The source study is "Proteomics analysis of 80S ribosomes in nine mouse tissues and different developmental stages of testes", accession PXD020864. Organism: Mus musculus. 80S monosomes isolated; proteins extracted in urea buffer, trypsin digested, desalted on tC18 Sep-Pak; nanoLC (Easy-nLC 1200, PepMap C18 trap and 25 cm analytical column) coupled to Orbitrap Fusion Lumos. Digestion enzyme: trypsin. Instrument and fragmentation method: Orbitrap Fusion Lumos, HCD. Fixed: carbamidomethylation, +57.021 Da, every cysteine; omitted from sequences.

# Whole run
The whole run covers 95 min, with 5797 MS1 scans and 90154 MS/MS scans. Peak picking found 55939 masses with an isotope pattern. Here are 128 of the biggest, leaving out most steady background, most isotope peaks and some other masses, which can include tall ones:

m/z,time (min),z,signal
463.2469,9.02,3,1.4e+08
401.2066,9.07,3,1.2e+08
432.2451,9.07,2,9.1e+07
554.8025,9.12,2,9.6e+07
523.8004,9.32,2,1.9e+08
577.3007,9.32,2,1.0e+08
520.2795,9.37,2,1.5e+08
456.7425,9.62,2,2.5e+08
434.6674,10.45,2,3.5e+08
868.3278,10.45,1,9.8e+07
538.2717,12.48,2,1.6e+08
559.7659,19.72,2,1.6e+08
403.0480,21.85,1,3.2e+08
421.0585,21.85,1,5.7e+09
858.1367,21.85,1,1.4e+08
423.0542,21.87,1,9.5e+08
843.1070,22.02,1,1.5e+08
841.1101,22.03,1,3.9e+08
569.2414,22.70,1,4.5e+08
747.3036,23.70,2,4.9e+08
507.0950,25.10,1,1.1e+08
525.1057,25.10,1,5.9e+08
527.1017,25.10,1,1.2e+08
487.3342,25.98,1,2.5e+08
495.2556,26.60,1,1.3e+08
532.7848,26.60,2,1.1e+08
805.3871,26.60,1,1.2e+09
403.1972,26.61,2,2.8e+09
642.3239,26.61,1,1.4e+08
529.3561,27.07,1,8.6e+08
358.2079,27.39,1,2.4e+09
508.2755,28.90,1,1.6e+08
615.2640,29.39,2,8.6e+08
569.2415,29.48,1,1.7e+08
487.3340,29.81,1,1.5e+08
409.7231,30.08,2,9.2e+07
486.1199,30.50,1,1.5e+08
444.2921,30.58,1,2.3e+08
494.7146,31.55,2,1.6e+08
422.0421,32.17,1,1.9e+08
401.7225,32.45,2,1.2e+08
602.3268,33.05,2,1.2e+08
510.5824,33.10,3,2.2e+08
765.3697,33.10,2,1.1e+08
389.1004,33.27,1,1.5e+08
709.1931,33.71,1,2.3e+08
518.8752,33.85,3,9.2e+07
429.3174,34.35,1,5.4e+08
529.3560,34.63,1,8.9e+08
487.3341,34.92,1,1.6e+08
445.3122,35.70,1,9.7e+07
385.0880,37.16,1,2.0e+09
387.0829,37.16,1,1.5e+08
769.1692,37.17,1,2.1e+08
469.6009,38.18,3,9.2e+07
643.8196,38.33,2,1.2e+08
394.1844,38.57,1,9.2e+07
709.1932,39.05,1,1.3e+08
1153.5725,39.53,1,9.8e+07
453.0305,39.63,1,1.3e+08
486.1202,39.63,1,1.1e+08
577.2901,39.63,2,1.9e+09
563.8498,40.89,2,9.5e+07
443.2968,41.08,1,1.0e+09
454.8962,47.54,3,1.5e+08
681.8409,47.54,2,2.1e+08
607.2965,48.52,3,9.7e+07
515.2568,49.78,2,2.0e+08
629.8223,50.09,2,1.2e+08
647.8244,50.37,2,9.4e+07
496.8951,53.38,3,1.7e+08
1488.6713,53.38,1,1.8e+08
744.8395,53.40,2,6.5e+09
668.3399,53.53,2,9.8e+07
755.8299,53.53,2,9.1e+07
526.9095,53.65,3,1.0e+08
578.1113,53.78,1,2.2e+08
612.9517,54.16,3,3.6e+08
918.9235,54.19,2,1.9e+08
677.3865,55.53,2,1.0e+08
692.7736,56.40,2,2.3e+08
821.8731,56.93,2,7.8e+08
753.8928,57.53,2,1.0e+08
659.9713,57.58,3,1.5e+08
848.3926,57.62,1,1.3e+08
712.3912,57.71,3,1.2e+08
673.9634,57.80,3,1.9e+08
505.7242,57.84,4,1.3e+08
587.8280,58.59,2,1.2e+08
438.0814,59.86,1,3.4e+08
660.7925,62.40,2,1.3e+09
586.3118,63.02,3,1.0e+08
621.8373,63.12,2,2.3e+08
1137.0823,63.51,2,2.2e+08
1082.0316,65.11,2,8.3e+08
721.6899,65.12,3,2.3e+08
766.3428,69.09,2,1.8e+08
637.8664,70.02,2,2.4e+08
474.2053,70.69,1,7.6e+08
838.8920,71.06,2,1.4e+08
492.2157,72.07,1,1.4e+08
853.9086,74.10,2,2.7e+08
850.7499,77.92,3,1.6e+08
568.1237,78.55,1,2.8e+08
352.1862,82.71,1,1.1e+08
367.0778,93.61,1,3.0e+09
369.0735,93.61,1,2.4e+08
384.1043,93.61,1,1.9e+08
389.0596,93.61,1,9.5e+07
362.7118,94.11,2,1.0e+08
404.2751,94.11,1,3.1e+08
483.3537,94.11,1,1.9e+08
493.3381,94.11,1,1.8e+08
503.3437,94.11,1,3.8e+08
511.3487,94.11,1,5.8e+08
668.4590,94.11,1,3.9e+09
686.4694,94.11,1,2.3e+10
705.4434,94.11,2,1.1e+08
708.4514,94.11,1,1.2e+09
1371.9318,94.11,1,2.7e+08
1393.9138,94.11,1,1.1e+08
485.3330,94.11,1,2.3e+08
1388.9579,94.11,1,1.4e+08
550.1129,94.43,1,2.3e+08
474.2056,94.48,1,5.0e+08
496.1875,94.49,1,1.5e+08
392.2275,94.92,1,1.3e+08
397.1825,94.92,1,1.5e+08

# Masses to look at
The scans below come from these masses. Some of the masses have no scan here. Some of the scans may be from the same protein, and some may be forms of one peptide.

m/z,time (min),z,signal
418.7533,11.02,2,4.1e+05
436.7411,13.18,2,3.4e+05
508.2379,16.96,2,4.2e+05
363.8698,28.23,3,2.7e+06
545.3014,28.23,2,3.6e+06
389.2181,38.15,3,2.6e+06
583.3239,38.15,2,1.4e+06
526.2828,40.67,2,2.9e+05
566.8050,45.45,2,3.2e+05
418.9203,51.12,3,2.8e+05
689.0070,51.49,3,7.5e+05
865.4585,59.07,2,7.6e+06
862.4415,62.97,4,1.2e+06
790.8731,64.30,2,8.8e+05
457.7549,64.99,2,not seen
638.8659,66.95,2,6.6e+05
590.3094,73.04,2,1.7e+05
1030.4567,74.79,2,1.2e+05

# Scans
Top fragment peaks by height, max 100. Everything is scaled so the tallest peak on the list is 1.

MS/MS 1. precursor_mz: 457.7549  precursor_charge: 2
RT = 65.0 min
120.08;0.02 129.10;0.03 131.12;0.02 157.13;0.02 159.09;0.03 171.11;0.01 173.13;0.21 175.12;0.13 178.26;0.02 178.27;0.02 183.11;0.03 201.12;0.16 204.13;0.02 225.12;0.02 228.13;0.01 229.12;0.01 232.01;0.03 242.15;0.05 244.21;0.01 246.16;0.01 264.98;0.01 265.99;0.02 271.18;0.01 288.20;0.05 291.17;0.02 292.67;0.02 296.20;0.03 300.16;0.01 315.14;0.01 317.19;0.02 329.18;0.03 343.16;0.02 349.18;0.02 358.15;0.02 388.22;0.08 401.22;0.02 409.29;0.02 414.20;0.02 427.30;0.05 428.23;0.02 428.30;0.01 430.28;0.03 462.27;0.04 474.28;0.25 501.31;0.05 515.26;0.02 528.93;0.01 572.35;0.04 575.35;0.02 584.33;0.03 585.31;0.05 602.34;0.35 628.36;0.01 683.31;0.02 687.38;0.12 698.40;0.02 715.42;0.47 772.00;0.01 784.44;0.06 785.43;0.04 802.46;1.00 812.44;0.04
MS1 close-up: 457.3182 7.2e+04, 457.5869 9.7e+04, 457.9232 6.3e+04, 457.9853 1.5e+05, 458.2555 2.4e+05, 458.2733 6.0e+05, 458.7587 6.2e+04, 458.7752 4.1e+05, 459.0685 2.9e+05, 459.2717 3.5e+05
Peak labels:
| m/z | ion |
|---|---|
| 175.12 | y1 |
| 228.13 | b2 |
| 246.16 | y2 |
| 317.19 | y3 |
| 343.16 | b3 |
| 414.20 | b4 |
| 430.28 | y4 |
| 501.31 | y5 |
| 572.35 | y6 |
| 687.38 | y7 |
Candidate sequences:
1. [Carbamyl]-AIDAALAAR (prob. 40%)

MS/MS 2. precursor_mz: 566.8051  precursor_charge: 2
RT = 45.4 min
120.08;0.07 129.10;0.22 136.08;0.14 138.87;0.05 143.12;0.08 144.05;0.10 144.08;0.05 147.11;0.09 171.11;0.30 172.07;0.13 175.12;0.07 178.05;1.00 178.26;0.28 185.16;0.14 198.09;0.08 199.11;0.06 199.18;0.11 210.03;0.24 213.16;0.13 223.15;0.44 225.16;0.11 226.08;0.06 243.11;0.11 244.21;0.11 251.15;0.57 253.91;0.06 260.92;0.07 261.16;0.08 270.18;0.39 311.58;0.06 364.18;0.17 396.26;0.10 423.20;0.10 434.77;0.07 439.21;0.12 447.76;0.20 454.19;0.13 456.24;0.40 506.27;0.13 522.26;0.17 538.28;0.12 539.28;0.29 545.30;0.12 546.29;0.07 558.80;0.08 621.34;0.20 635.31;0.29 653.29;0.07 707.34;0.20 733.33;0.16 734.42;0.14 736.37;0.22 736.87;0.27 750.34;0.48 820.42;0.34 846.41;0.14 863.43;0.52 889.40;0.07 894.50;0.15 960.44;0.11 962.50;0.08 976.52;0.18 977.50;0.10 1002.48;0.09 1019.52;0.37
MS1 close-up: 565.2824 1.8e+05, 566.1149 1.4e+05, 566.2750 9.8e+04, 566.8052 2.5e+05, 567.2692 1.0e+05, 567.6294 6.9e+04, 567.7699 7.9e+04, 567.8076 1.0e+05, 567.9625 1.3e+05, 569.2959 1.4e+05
Peak labels:
| m/z | ion |
|---|---|
| 129.10 | y1-18 |
| 143.12 | a2 |
| 147.11 | y1 |
| 171.11 | b2 |
| 270.18 | b3 |
| 506.27 | y4 |
| 635.31 | y5 |
| 733.33 | y6-17 |
| 750.34 | y6 |
| 846.41 | y7-17 |
| 863.43 | y7 |
| 962.50 | y8 |
| 1002.48 | y9-17 |
| 1019.52 | y9 |
Candidate sequences:
1. IGVLDEGK[Carbamyl]MK (prob. 90%)

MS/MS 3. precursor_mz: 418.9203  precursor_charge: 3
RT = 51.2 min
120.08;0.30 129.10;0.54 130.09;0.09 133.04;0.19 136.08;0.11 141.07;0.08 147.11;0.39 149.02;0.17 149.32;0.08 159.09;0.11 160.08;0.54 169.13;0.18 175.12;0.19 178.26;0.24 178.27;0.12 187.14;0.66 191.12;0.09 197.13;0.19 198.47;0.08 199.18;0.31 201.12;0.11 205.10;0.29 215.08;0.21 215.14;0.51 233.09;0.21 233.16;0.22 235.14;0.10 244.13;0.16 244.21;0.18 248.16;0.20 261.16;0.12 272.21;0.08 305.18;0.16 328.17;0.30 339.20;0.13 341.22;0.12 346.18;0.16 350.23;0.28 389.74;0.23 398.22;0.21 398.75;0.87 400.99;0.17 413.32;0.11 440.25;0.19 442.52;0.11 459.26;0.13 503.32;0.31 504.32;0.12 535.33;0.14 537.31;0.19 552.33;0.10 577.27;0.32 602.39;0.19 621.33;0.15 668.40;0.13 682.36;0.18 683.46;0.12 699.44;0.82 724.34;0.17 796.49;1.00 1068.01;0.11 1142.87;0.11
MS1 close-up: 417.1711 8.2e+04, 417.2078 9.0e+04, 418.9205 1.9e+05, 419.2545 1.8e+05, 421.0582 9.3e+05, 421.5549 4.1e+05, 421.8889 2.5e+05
Peak labels:
| m/z | ion |
|---|---|
| 129.10 | y1-18 |
| 130.09 | y1-17 |
| 147.11 | y1 |
| 205.10 | a2 |
| 215.08 | b2-18 |
| 233.09 | b2 |
| 328.17 | b3-18 |
| 341.22 | y6-18(2+) |
| 346.18 | b3 |
| 350.23 | y6(2+) |
| 389.74 | y7-18(2+) |
| 398.75 | y7(2+) |
| 440.25 | internal PVDK |
| 459.26 | b4 |
| 503.32 | y4 |
| 537.31 | internal PPVDK |
| 602.39 | y5 |
| 699.44 | y6 |
| 796.49 | y7 |
Candidate sequences:
1. MTILPPVDKLK (prob. 99%)

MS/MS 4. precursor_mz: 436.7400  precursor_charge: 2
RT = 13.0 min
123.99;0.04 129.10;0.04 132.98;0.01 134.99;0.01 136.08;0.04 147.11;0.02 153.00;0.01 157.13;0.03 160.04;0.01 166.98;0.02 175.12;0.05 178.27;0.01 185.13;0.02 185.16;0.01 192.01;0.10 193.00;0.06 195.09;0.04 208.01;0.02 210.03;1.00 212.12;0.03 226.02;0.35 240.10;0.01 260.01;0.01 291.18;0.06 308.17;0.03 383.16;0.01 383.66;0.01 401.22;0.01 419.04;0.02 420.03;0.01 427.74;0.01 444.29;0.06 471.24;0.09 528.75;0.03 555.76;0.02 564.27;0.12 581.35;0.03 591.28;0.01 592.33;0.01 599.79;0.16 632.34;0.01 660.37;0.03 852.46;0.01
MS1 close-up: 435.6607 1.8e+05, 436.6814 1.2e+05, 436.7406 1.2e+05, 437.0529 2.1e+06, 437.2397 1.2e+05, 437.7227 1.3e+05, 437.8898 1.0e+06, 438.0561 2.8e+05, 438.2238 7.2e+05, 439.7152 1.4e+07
Peak labels:
| m/z | ion |
|---|---|
| 136.08 | immonium Y |
| 175.12 | y1 |
| 291.18 | y5(2+) |
| 401.22 | y7(2+) |
| 427.74 | precursor-18(2+) |
| 444.29 | y4 |
| 581.35 | y5 |
Candidate sequences:
1. AGYHGVLR (prob. 90%)

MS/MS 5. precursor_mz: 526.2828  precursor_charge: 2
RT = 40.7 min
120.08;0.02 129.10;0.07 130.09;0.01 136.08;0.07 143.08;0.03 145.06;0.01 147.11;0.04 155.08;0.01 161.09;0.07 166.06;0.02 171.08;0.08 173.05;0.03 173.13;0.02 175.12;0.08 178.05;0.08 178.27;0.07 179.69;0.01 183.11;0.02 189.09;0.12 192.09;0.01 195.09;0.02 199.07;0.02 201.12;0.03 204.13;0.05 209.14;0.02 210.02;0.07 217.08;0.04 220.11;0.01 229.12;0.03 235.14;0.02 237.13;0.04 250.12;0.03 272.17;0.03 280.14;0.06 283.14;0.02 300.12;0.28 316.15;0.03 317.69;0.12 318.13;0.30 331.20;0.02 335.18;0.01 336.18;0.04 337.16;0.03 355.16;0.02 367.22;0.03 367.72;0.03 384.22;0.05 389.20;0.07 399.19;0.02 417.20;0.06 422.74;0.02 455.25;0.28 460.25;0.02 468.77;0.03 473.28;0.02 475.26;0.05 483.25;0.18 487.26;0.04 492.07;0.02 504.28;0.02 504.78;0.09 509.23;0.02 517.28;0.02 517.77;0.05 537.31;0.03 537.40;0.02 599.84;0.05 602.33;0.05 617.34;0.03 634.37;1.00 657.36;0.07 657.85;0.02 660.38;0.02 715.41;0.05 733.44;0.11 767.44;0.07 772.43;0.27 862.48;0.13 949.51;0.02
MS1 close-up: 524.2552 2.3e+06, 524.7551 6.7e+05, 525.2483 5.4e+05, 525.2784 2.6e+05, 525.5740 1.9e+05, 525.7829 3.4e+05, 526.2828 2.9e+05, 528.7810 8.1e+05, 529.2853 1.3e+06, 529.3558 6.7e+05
Peak labels:
| m/z | ion |
|---|---|
| 143.08 | b1 |
| 175.12 | y1 |
| 280.14 | b2 |
| 337.16 | b3 |
| 455.25 | y8(2+) |
| 473.28 | y4 |
| 517.28 | precursor-18(2+) |
| 517.77 | precursor-17(2+) |
| 602.33 | y5 |
| 715.41 | y6 |
| 772.43 | y7 |
Candidate sequences:
1. [Carbamyl]-VHGLEIQGR (prob. 90%)

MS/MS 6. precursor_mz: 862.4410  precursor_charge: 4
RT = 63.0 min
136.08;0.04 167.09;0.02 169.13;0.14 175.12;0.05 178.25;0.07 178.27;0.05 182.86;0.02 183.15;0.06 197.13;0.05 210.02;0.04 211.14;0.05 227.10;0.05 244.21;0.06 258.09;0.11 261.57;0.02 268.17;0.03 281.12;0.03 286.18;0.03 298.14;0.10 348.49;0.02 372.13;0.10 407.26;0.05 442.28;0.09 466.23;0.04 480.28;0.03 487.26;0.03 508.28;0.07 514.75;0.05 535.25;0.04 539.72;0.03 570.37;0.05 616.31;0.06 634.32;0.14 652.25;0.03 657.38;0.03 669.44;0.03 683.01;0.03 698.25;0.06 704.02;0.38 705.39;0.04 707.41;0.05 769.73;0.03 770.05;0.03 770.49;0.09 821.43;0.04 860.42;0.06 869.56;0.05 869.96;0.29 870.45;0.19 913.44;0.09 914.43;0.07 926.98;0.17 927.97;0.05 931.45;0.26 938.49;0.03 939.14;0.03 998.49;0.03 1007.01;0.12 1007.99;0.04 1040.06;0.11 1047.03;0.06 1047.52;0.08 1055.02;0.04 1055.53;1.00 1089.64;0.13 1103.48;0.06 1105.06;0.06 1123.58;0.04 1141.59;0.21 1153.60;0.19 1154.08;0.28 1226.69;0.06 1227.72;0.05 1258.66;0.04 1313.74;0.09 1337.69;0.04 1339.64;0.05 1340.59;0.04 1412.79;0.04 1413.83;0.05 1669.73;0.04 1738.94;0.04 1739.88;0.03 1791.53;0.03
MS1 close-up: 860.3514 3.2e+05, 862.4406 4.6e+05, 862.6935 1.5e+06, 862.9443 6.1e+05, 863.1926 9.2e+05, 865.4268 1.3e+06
Peak labels:
| m/z | ion |
|---|---|
| 136.08 | immonium Y |
| 169.13 | internal PV-28 |
| 175.12 | y1 |
| 183.15 | internal PL-28 |
| 197.13 | internal PV |
| 211.14 | internal PL |
| 227.10 | internal PE |
| 258.09 | internal PC |
| 268.17 | internal PGI |
| 298.14 | internal PEA |
| 372.13 | internal PCN |
| 407.26 | internal PLPV |
| 442.28 | y4 |
| 487.26 | b5 |
| 508.28 | internal PEAPL |
| 570.37 | y5 |
| 616.31 | b6-18 |
| 634.32 | b6 |
| 657.38 | y12(2+) |
| 669.44 | y6 |
| 698.25 | internal PCNPND |
| 704.02 | y19(3+) |
| 770.49 | y7 |
| 821.43 | y15(2+) |
| 860.42 | b8 |
| 869.56 | y8 |
| 869.96 | y16(2+) |
| 913.44 | b9-18 |
| 914.43 | b9-17 |
| 926.98 | y17(2+) |
| 931.45 | b9 |
| 938.49 | y26(3+) |
| 998.49 | y18-17(2+) |
| 1007.01 | y18(2+) |
| 1047.03 | y19-17(2+) |
| 1055.53 | y19(2+) |
| 1089.64 | y10 |
| 1105.06 | y20(2+) |
| 1123.58 | b11-18 |
| 1141.59 | b11 |
| 1153.60 | y21(2+) |
| 1226.69 | y11 |
| 1258.66 | y23(2+) |
| 1313.74 | y12 |
| 1337.69 | b13 |
| 1412.79 | y13 |
| 1738.94 | y16 |
Candidate sequences:
1. VTGTQFPEAPLPVPCNPNDVSHGYVTVKPGIR (prob. 99%)

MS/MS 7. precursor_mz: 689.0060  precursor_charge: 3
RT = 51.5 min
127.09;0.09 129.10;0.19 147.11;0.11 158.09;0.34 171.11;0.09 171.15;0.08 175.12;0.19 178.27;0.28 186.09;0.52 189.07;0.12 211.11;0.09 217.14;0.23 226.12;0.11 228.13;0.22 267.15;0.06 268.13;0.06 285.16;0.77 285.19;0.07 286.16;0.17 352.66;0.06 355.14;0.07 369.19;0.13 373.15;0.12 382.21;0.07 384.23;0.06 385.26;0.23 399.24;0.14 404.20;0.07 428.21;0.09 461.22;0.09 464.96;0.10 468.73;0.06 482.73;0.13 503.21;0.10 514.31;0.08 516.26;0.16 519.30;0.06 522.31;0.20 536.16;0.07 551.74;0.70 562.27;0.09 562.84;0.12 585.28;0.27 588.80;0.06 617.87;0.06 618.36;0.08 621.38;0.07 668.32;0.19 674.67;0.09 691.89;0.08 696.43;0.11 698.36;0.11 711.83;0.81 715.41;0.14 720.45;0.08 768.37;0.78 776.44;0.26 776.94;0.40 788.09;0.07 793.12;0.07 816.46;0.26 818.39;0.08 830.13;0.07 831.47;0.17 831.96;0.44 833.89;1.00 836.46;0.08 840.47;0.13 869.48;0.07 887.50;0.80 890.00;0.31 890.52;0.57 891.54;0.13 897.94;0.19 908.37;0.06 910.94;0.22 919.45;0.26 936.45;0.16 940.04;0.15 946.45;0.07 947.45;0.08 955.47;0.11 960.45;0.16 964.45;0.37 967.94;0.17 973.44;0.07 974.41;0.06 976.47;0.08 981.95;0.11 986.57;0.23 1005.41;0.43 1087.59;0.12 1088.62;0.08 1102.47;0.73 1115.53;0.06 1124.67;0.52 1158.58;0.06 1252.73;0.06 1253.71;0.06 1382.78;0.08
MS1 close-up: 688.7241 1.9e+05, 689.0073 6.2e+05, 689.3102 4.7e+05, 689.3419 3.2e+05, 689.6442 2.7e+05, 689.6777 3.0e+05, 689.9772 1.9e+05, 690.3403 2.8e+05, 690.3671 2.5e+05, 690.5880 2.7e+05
Peak labels:
| m/z | ion |
|---|---|
| 158.09 | y1-17 |
| 175.12 | y1 |
| 211.11 | b2-17 |
| 228.13 | b2 |
| 382.21 | b3-17 |
| 399.24 | b3 |
| 668.32 | y12(2+) |
| 711.83 | y13(2+) |
| 768.37 | y14(2+) |
| 833.89 | y15(2+) |
| 910.94 | y16-17(2+) |
| 919.45 | y16(2+) |
| 976.47 | y17(2+) |
Candidate sequences:
1. INK[Carbamyl]MLSCAGADRLQTGMR (prob. 40%)

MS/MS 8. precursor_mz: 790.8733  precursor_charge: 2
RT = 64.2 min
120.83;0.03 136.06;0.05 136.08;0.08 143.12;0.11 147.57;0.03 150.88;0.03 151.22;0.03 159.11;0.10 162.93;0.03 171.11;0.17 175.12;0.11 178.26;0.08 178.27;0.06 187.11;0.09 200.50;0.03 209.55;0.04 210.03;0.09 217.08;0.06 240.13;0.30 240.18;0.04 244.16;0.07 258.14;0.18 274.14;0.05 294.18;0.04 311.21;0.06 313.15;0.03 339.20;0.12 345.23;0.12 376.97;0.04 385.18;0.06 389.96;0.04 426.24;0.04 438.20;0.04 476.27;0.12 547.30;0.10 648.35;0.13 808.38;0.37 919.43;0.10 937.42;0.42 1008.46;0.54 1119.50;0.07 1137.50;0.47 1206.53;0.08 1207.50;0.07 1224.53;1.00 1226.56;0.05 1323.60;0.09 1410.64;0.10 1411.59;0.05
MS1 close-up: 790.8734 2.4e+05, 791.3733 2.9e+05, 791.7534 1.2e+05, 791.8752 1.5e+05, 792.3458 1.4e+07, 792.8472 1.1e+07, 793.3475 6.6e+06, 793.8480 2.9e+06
Peak labels:
| m/z | ion |
|---|---|
| 143.12 | a2 |
| 159.11 | internal SV-28 |
| 171.11 | b2 |
| 175.12 | y1 |
| 187.11 | internal SV |
| 217.08 | internal SE |
| 240.13 | b3-18 |
| 258.14 | b3 |
| 274.14 | internal SVS |
| 339.20 | b4-18 |
| 345.23 | y3 |
| 426.24 | b5-18 |
| 476.27 | y4 |
| 547.30 | y5 |
| 648.35 | y6 |
| 808.38 | y7 |
| 937.42 | y8 |
| 1008.46 | y9 |
| 1119.50 | y10-18 |
| 1137.50 | y10 |
| 1206.53 | y11-18 |
| 1207.50 | y11-17 |
| 1224.53 | y11 |
| 1323.60 | y12 |
| 1410.64 | y13 |
Candidate sequences:
1. GLSVSEAECTAMGLR (prob. 99%)

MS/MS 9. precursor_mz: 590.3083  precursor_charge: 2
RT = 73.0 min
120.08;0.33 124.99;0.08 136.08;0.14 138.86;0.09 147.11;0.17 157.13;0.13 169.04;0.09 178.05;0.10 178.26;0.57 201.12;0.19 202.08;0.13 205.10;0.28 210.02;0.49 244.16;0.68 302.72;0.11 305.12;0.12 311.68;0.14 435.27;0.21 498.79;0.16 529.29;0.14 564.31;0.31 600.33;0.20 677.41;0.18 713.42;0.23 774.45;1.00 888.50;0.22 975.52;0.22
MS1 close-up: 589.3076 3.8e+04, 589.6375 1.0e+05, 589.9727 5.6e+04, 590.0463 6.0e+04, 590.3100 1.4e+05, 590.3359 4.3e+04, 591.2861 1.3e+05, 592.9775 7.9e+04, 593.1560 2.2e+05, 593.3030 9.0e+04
Peak labels:
| m/z | ion |
|---|---|
| 120.08 | immonium F |
| 202.08 | internal SN |
| 205.10 | b2 |
| 435.27 | y3 |
| 564.31 | y4 |
| 677.41 | y5 |
| 774.45 | y6 |
| 888.50 | y7 |
| 975.52 | y8 |
Candidate sequences:
1. FGSNPLEFLR (prob. 99%)

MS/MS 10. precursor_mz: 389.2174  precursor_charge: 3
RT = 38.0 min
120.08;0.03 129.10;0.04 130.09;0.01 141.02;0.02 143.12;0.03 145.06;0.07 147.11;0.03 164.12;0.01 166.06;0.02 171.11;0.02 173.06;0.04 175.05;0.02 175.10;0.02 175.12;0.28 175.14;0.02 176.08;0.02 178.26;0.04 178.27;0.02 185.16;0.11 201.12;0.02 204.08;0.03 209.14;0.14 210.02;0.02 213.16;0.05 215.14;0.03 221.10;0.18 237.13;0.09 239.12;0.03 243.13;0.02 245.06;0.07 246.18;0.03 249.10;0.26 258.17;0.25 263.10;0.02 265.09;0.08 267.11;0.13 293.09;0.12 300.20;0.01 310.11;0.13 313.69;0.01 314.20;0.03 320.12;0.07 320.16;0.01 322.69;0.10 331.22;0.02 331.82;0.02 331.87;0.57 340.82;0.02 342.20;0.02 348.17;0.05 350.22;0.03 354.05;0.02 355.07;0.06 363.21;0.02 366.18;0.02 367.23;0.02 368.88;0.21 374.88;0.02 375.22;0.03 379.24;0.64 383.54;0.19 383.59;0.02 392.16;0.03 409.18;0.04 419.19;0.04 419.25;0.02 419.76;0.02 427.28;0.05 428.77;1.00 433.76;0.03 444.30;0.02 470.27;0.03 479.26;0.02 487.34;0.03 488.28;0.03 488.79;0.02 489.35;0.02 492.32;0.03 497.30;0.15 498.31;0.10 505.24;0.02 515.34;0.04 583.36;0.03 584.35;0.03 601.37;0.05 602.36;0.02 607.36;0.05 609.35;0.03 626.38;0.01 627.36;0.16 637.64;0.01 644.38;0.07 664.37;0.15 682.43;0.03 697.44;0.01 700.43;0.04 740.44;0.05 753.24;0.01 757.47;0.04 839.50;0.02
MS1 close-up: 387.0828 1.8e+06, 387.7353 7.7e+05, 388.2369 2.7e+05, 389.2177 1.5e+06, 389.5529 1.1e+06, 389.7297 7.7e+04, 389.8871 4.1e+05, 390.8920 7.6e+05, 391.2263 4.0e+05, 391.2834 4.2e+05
Peak labels:
| m/z | ion |
|---|---|
| 145.06 | a1 |
| 173.06 | b1 |
| 175.12 | y1 |
| 185.16 | internal VI-28 |
| 209.14 | internal HV-28 |
| 213.16 | internal VI |
| 215.14 | internal IE-28 |
| 237.13 | internal HV |
| 243.13 | internal IE |
| 258.17 | y4(2+) |
| 310.11 | b2 |
| 313.69 | y5-18(2+) |
| 314.20 | y2-17 |
| 322.69 | y5(2+) |
| 331.22 | y2 |
| 331.87 | y8(3+) |
| 342.20 | internal VIE |
| 350.22 | internal HVI |
| 379.24 | y6(2+) |
| 383.54 | precursor-17(3+) |
| 409.18 | b3 |
| 419.76 | y7-18(2+) |
| 427.28 | y3-17 |
| 428.77 | y7(2+) |
| 444.30 | y3 |
| 470.27 | internal EALR |
| 479.26 | internal HVIE |
| 488.79 | y8-17(2+) |
| 497.30 | y8(2+) |
| 498.31 | y4-17 |
| 515.34 | y4 |
| 627.36 | y5-17 |
| 644.38 | y5 |
| 740.44 | y6-17 |
| 757.47 | y6 |
Candidate sequences:
1. [Carbamyl]-EHVIEALRR (prob. 90%)

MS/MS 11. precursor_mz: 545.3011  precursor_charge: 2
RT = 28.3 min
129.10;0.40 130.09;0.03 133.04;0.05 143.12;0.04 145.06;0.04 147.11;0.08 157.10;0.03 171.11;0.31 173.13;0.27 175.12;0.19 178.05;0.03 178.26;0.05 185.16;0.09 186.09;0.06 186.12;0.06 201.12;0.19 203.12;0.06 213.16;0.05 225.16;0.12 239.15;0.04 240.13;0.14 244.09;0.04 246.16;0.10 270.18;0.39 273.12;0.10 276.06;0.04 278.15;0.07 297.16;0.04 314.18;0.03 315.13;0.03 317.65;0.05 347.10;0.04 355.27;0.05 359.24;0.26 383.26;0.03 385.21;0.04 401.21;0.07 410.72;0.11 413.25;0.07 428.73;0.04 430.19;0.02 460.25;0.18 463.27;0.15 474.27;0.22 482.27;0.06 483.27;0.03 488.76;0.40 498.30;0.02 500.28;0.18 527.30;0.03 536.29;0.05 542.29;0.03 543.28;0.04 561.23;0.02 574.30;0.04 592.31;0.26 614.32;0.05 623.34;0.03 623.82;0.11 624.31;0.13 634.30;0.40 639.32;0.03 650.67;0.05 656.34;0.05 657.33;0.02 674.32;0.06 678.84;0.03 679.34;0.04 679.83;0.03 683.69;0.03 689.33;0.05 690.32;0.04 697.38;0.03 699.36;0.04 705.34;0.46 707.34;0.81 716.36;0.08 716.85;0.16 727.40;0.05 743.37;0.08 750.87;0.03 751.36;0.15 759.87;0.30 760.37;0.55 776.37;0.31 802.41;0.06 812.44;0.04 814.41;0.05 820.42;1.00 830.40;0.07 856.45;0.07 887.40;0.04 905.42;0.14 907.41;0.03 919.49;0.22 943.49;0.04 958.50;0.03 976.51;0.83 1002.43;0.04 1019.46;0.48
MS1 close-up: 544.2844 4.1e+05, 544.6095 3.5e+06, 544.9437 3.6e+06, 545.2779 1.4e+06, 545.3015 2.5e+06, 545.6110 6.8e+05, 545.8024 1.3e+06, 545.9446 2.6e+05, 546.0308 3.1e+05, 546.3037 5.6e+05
Compared with scan 2, the neutral mass is about 43.01 Da lighter. Recurring here: scan 2's b2, b3 and y1. Shifted by that mass: scan 2's y4 to 463.27, y5 to 592.31, y6 to 707.34, y7 to 820.42, y8 to 919.49.
Peak labels:
| m/z | ion |
|---|---|
| 129.10 | y1-18 |
| 130.09 | y1-17 |
| 143.12 | a2 |
| 147.11 | y1 |
| 157.10 | internal GV |
| 171.11 | b2 |
| 185.16 | internal VL-28 |
| 186.12 | internal GK |
| 213.16 | internal VL |
| 270.18 | b3 |
| 278.15 | y2 |
| 355.27 | a4 |
| 383.26 | b4 |
| 385.21 | internal GVLD |
| 410.72 | y7(2+) |
| 430.19 | internal DEGK |
| 460.25 | y8(2+) |
| 463.27 | y4 |
| 488.76 | y9(2+) |
| 498.30 | b5 |
| 536.29 | precursor-18(2+) |
| 574.30 | y5-18 |
| 592.31 | y5 |
| 689.33 | y6-18 |
| 690.32 | y6-17 |
| 707.34 | y6 |
| 802.41 | y7-18 |
| 820.42 | y7 |
| 919.49 | y8 |
| 943.49 | b9 |
| 958.50 | y9-18 |
| 976.51 | y9 |
Candidate sequences:
1. IGVLDEGKMK (prob. 99%)
Looks chimeric with: ISGQKVNEAACDIAR/3 at m/z 544.61, with y1 175.12, b2 201.12, y2 246.16, y3 359.24, y4 474.27, y5 634.30, y6 705.34, y7 776.37, b8 856.45, y8 905.42, y9 1019.46

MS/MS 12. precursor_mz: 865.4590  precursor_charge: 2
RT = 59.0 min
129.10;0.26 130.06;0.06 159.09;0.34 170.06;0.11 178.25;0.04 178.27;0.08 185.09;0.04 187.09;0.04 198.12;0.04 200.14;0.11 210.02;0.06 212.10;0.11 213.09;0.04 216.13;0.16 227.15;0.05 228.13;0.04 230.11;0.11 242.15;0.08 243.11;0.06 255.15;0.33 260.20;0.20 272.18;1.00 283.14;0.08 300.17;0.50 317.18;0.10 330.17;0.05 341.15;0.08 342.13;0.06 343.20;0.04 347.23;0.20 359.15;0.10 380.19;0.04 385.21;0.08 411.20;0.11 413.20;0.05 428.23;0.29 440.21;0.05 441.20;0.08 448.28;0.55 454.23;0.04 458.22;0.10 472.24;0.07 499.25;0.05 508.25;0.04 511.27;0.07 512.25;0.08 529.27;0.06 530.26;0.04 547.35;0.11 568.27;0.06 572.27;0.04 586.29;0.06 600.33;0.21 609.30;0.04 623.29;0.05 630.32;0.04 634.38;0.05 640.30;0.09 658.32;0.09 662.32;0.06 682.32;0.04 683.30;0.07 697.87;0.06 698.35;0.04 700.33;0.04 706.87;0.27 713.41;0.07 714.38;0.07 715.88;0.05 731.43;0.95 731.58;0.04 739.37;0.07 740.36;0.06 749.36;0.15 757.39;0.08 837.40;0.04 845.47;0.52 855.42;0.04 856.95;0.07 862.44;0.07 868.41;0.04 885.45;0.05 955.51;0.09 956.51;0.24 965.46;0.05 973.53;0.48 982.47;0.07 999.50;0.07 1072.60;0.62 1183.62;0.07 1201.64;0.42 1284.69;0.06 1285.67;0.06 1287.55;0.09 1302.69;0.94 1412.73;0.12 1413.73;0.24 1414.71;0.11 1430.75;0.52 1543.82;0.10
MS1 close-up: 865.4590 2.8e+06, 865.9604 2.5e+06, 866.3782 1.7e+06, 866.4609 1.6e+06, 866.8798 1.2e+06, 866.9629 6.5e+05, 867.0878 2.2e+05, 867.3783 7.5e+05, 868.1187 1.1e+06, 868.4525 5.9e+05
Peak labels:
| m/z | ion |
|---|---|
| 159.09 | immonium W |
| 185.09 | internal PS |
| 198.12 | internal SK-18 |
| 212.10 | internal NP |
| 216.13 | internal SK |
| 228.13 | internal VQ |
| 230.11 | internal QT |
| 242.15 | internal LQ |
| 243.11 | internal QN |
| 260.20 | y2 |
| 272.18 | a2 |
| 300.17 | b2 |
| 317.18 | internal TSK |
| 330.17 | internal TEV |
| 341.15 | internal QTE-18 |
| 343.20 | internal LQT |
| 347.23 | y3 |
| 359.15 | internal QTE |
| 385.21 | internal PSVT |
| 411.20 | b3-17 |
| 428.23 | b3 |
| 448.28 | y4 |
| 458.22 | internal QTEV |
| 472.24 | internal LQTE |
| 511.27 | b4-18 |
| 512.25 | b4-17 |
| 529.27 | b4 |
| 547.35 | y5 |
| 600.33 | internal PSVTSK |
| 634.38 | y6 |
| 658.32 | b5 |
| 706.87 | y13-18(2+) |
| 715.88 | y13(2+) |
| 731.43 | y7 |
| 739.37 | b6-18 |
| 740.36 | b6-17 |
| 757.39 | b6 |
| 845.47 | y8 |
| 856.95 | precursor-17(2+) |
| 868.41 | b7-17 |
| 885.45 | b7 |
| 955.51 | y9-18 |
| 956.51 | y9-17 |
| 973.53 | y9 |
| 982.47 | b8-17 |
| 999.50 | b8 |
| 1072.60 | y10 |
| 1183.62 | y11-18 |
| 1201.64 | y11 |
| 1285.67 | y12-17 |
| 1302.69 | y12 |
| 1412.73 | y13-18 |
| 1413.73 | y13-17 |
| 1430.75 | y13 |
| 1543.82 | y14 |
Candidate sequences:
1. WLQTEVQNPSVTSKI (prob. 99%)

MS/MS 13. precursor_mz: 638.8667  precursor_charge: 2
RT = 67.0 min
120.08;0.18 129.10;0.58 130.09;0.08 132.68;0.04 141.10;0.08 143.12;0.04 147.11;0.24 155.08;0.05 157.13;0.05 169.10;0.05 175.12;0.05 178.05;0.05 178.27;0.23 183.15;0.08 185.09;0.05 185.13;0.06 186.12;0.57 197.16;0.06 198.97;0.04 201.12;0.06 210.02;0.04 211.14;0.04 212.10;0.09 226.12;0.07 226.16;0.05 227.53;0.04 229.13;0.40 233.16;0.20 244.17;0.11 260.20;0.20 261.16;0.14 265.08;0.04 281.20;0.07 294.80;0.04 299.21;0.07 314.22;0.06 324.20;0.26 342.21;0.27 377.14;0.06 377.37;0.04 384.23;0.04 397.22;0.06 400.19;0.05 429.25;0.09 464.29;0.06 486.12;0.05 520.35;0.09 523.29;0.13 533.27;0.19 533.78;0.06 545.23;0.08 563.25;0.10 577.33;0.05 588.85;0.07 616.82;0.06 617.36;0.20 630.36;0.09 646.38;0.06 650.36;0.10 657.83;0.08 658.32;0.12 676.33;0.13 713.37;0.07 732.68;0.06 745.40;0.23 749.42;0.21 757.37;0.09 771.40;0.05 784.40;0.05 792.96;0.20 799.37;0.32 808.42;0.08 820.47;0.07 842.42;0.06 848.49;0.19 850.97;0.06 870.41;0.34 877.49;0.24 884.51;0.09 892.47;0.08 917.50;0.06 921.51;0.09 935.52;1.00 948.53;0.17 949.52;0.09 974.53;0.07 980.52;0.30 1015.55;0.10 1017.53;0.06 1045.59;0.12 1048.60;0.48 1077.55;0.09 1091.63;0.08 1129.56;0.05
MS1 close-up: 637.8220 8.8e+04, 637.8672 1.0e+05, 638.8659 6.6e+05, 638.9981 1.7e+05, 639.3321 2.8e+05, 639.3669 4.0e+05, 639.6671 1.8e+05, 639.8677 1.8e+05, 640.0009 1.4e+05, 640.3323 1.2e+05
Peak labels:
| m/z | ion |
|---|---|
| 120.08 | immonium F |
| 129.10 | y1-18 |
| 130.09 | y1-17 |
| 147.11 | y1 |
| 212.10 | b2-17 |
| 229.13 | b2 |
| 260.20 | y2 |
| 314.22 | a3 |
| 324.20 | b3-18 |
| 342.21 | b3 |
| 377.14 | internal NDF |
| 429.25 | b4 |
| 520.35 | y4 |
| 588.85 | y10(2+) |
| 617.36 | y5-18 |
| 630.36 | precursor-17(2+) |
| 749.42 | y6 |
| 848.49 | y7 |
| 935.52 | y8 |
| 1017.53 | b9 |
| 1048.60 | y9 |
Candidate sequences:
1. [Carbamyl]-GKISVNDFIIK (prob. 85%)

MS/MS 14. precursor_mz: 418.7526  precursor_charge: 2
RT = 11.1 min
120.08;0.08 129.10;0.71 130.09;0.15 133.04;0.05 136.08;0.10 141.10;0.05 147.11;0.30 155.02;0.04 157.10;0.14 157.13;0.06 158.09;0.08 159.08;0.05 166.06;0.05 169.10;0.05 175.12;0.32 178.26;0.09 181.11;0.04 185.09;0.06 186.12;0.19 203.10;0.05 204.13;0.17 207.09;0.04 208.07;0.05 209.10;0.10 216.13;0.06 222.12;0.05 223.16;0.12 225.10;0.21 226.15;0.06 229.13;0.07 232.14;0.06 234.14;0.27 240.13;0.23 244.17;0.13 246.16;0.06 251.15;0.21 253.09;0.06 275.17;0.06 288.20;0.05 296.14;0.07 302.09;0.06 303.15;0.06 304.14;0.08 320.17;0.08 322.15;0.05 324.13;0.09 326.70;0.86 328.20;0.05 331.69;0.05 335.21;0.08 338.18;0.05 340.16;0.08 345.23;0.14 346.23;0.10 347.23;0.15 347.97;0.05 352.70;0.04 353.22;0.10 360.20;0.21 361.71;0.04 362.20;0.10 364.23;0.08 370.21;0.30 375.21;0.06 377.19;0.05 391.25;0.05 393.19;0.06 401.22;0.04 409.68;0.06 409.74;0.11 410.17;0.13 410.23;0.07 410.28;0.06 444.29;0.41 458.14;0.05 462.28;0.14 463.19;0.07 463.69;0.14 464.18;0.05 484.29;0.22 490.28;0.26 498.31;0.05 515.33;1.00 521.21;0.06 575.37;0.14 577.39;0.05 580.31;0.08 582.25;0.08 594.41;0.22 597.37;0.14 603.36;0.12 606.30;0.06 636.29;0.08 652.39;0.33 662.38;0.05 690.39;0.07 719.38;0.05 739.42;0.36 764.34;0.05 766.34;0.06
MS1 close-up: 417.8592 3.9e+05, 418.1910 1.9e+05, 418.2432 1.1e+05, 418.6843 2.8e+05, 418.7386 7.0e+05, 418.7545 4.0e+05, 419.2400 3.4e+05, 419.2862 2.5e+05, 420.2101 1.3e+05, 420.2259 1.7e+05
Peak labels:
| m/z | ion |
|---|---|
| 129.10 | y1-18 |
| 130.09 | y1-17 |
| 147.11 | y1 |
| 216.13 | y2-18 |
| 222.12 | b2-18 |
| 234.14 | y2 |
| 240.13 | b2 |
| 335.21 | b3-18 |
| 347.23 | y3 |
| 353.22 | b3 |
| 462.28 | a4 |
| 484.29 | y4 |
| 490.28 | b4 |
| 575.37 | a5 |
| 597.37 | y5 |
| 603.36 | b5 |
| 690.39 | b6 |
Candidate sequences:
1. [Gln->pyro-Glu]-QKIHISK (prob. 99%)

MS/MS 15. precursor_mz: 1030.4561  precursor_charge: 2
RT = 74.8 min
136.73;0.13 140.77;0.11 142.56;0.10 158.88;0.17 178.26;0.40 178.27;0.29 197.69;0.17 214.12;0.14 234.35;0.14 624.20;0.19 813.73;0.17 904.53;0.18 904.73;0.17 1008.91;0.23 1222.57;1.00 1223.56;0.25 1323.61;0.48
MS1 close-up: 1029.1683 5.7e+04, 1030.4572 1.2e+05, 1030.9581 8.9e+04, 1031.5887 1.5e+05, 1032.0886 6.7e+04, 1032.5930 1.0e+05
Peak labels:
| m/z | ion |
|---|---|
| 624.20 | b5 |
| 1222.57 | y11 |
| 1323.61 | y12 |
Candidate sequences:
1. FDSNCITPGTEFMDNLAK (prob. 60%)

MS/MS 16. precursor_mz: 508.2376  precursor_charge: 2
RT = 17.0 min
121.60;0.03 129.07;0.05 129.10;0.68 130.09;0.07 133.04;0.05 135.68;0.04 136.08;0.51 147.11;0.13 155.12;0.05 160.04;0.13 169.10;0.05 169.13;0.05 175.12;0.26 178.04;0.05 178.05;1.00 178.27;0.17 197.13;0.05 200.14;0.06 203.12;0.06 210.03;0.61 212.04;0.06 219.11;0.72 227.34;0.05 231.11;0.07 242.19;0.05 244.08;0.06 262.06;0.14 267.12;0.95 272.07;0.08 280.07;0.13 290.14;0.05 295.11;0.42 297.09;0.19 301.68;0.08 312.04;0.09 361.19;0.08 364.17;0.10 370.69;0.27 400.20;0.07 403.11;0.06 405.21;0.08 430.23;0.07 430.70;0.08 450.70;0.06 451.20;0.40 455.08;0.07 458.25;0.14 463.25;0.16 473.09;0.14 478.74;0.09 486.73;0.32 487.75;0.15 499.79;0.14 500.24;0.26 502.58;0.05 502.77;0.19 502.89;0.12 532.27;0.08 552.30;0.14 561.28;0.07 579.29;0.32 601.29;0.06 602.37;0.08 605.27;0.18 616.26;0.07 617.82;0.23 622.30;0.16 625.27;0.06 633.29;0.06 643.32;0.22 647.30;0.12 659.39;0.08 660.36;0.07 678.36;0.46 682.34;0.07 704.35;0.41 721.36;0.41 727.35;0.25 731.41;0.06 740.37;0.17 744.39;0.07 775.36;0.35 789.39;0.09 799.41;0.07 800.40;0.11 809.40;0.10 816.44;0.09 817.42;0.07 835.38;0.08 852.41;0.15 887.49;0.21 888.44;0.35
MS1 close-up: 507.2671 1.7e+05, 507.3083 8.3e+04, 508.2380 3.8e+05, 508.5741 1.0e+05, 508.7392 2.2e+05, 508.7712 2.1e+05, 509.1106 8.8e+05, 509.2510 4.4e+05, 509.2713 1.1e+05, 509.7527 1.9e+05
Peak labels:
| m/z | ion |
|---|---|
| 129.10 | y1-18 |
| 130.09 | y1-17 |
| 133.04 | immonium C(cam) |
| 136.08 | immonium Y |
| 147.11 | y1 |
| 267.12 | a2 |
| 295.11 | b2 |
| 361.19 | y6(2+) |
| 364.17 | y3 |
| 451.20 | y4 |
| 605.27 | y5-17 |
| 622.30 | y5 |
| 721.36 | y6 |
| 835.38 | y7-17 |
| 852.41 | y7 |
Candidate sequences:
1. YMVK[Carbamyl]SCGK (prob. 85%)

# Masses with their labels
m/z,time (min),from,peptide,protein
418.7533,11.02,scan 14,[Gln->pyro-Glu]-QKIHISK,Rpl10 (or a close relative)
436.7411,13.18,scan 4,AGYHGVLR,Ttpa
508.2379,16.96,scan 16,YMVK[Carbamyl]SCGK,Rpl10 (or a close relative)
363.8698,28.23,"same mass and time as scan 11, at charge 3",IGVLDEGKMK,Rps9
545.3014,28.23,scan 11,IGVLDEGKMK,Rps9
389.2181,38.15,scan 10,[Carbamyl]-EHVIEALRR,Rpl10 (or a close relative)
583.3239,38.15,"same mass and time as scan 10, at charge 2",[Carbamyl]-EHVIEALRR,Rpl10 (or a close relative)
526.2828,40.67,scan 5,[Carbamyl]-VHGLEIQGR,Mtarc1
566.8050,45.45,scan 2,IGVLDEGK[Carbamyl]MK,Rps9
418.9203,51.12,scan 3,MTILPPVDKLK,Gpt2
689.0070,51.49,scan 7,INK[Carbamyl]MLSCAGADRLQTGMR (only a guess),"Rpl10 (or a close relative), if the peptide is right"
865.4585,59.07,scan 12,WLQTEVQNPSVTSKI,Ephx2
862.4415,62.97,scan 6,VTGTQFPEAPLPVPCNPNDVSHGYVTVKPGIR,Ephx2
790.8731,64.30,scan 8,GLSVSEAECTAMGLR,Mtarc1
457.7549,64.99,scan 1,[Carbamyl]-AIDAALAAR (only a guess),"Aldh4a1, if the peptide is right"
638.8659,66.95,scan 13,[Carbamyl]-GKISVNDFIIK,Dlat
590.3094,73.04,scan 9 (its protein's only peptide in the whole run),FGSNPLEFLR,Cyp7a1 (rests on one peptide)
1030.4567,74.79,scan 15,FDSNCITPGTEFMDNLAK (uncertain),"Xrn2, if the peptide is right"

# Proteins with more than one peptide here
- Scans 5 and 8: 2 peptides of Mitochondrial amidoxime-reducing component 1 (Mtarc1, Q9CW42). These scans cover residues 74-88 and 154-162 of its 340 residues.
- Scans 6 and 12: 2 peptides of Bifunctional epoxide hydrolase 2 (Ephx2, P34914). These scans cover residues 216-247 and 540-554 of its 554 residues.
- Scans 10, 14 and 16: 3 peptides of Large ribosomal subunit protein uL16 (Rpl10, Q6ZWV3). These scans cover residues 75-82, 146-154 and 163-169 of its 214 residues. Each could also come from a close relative. Scan 7 may belong here too.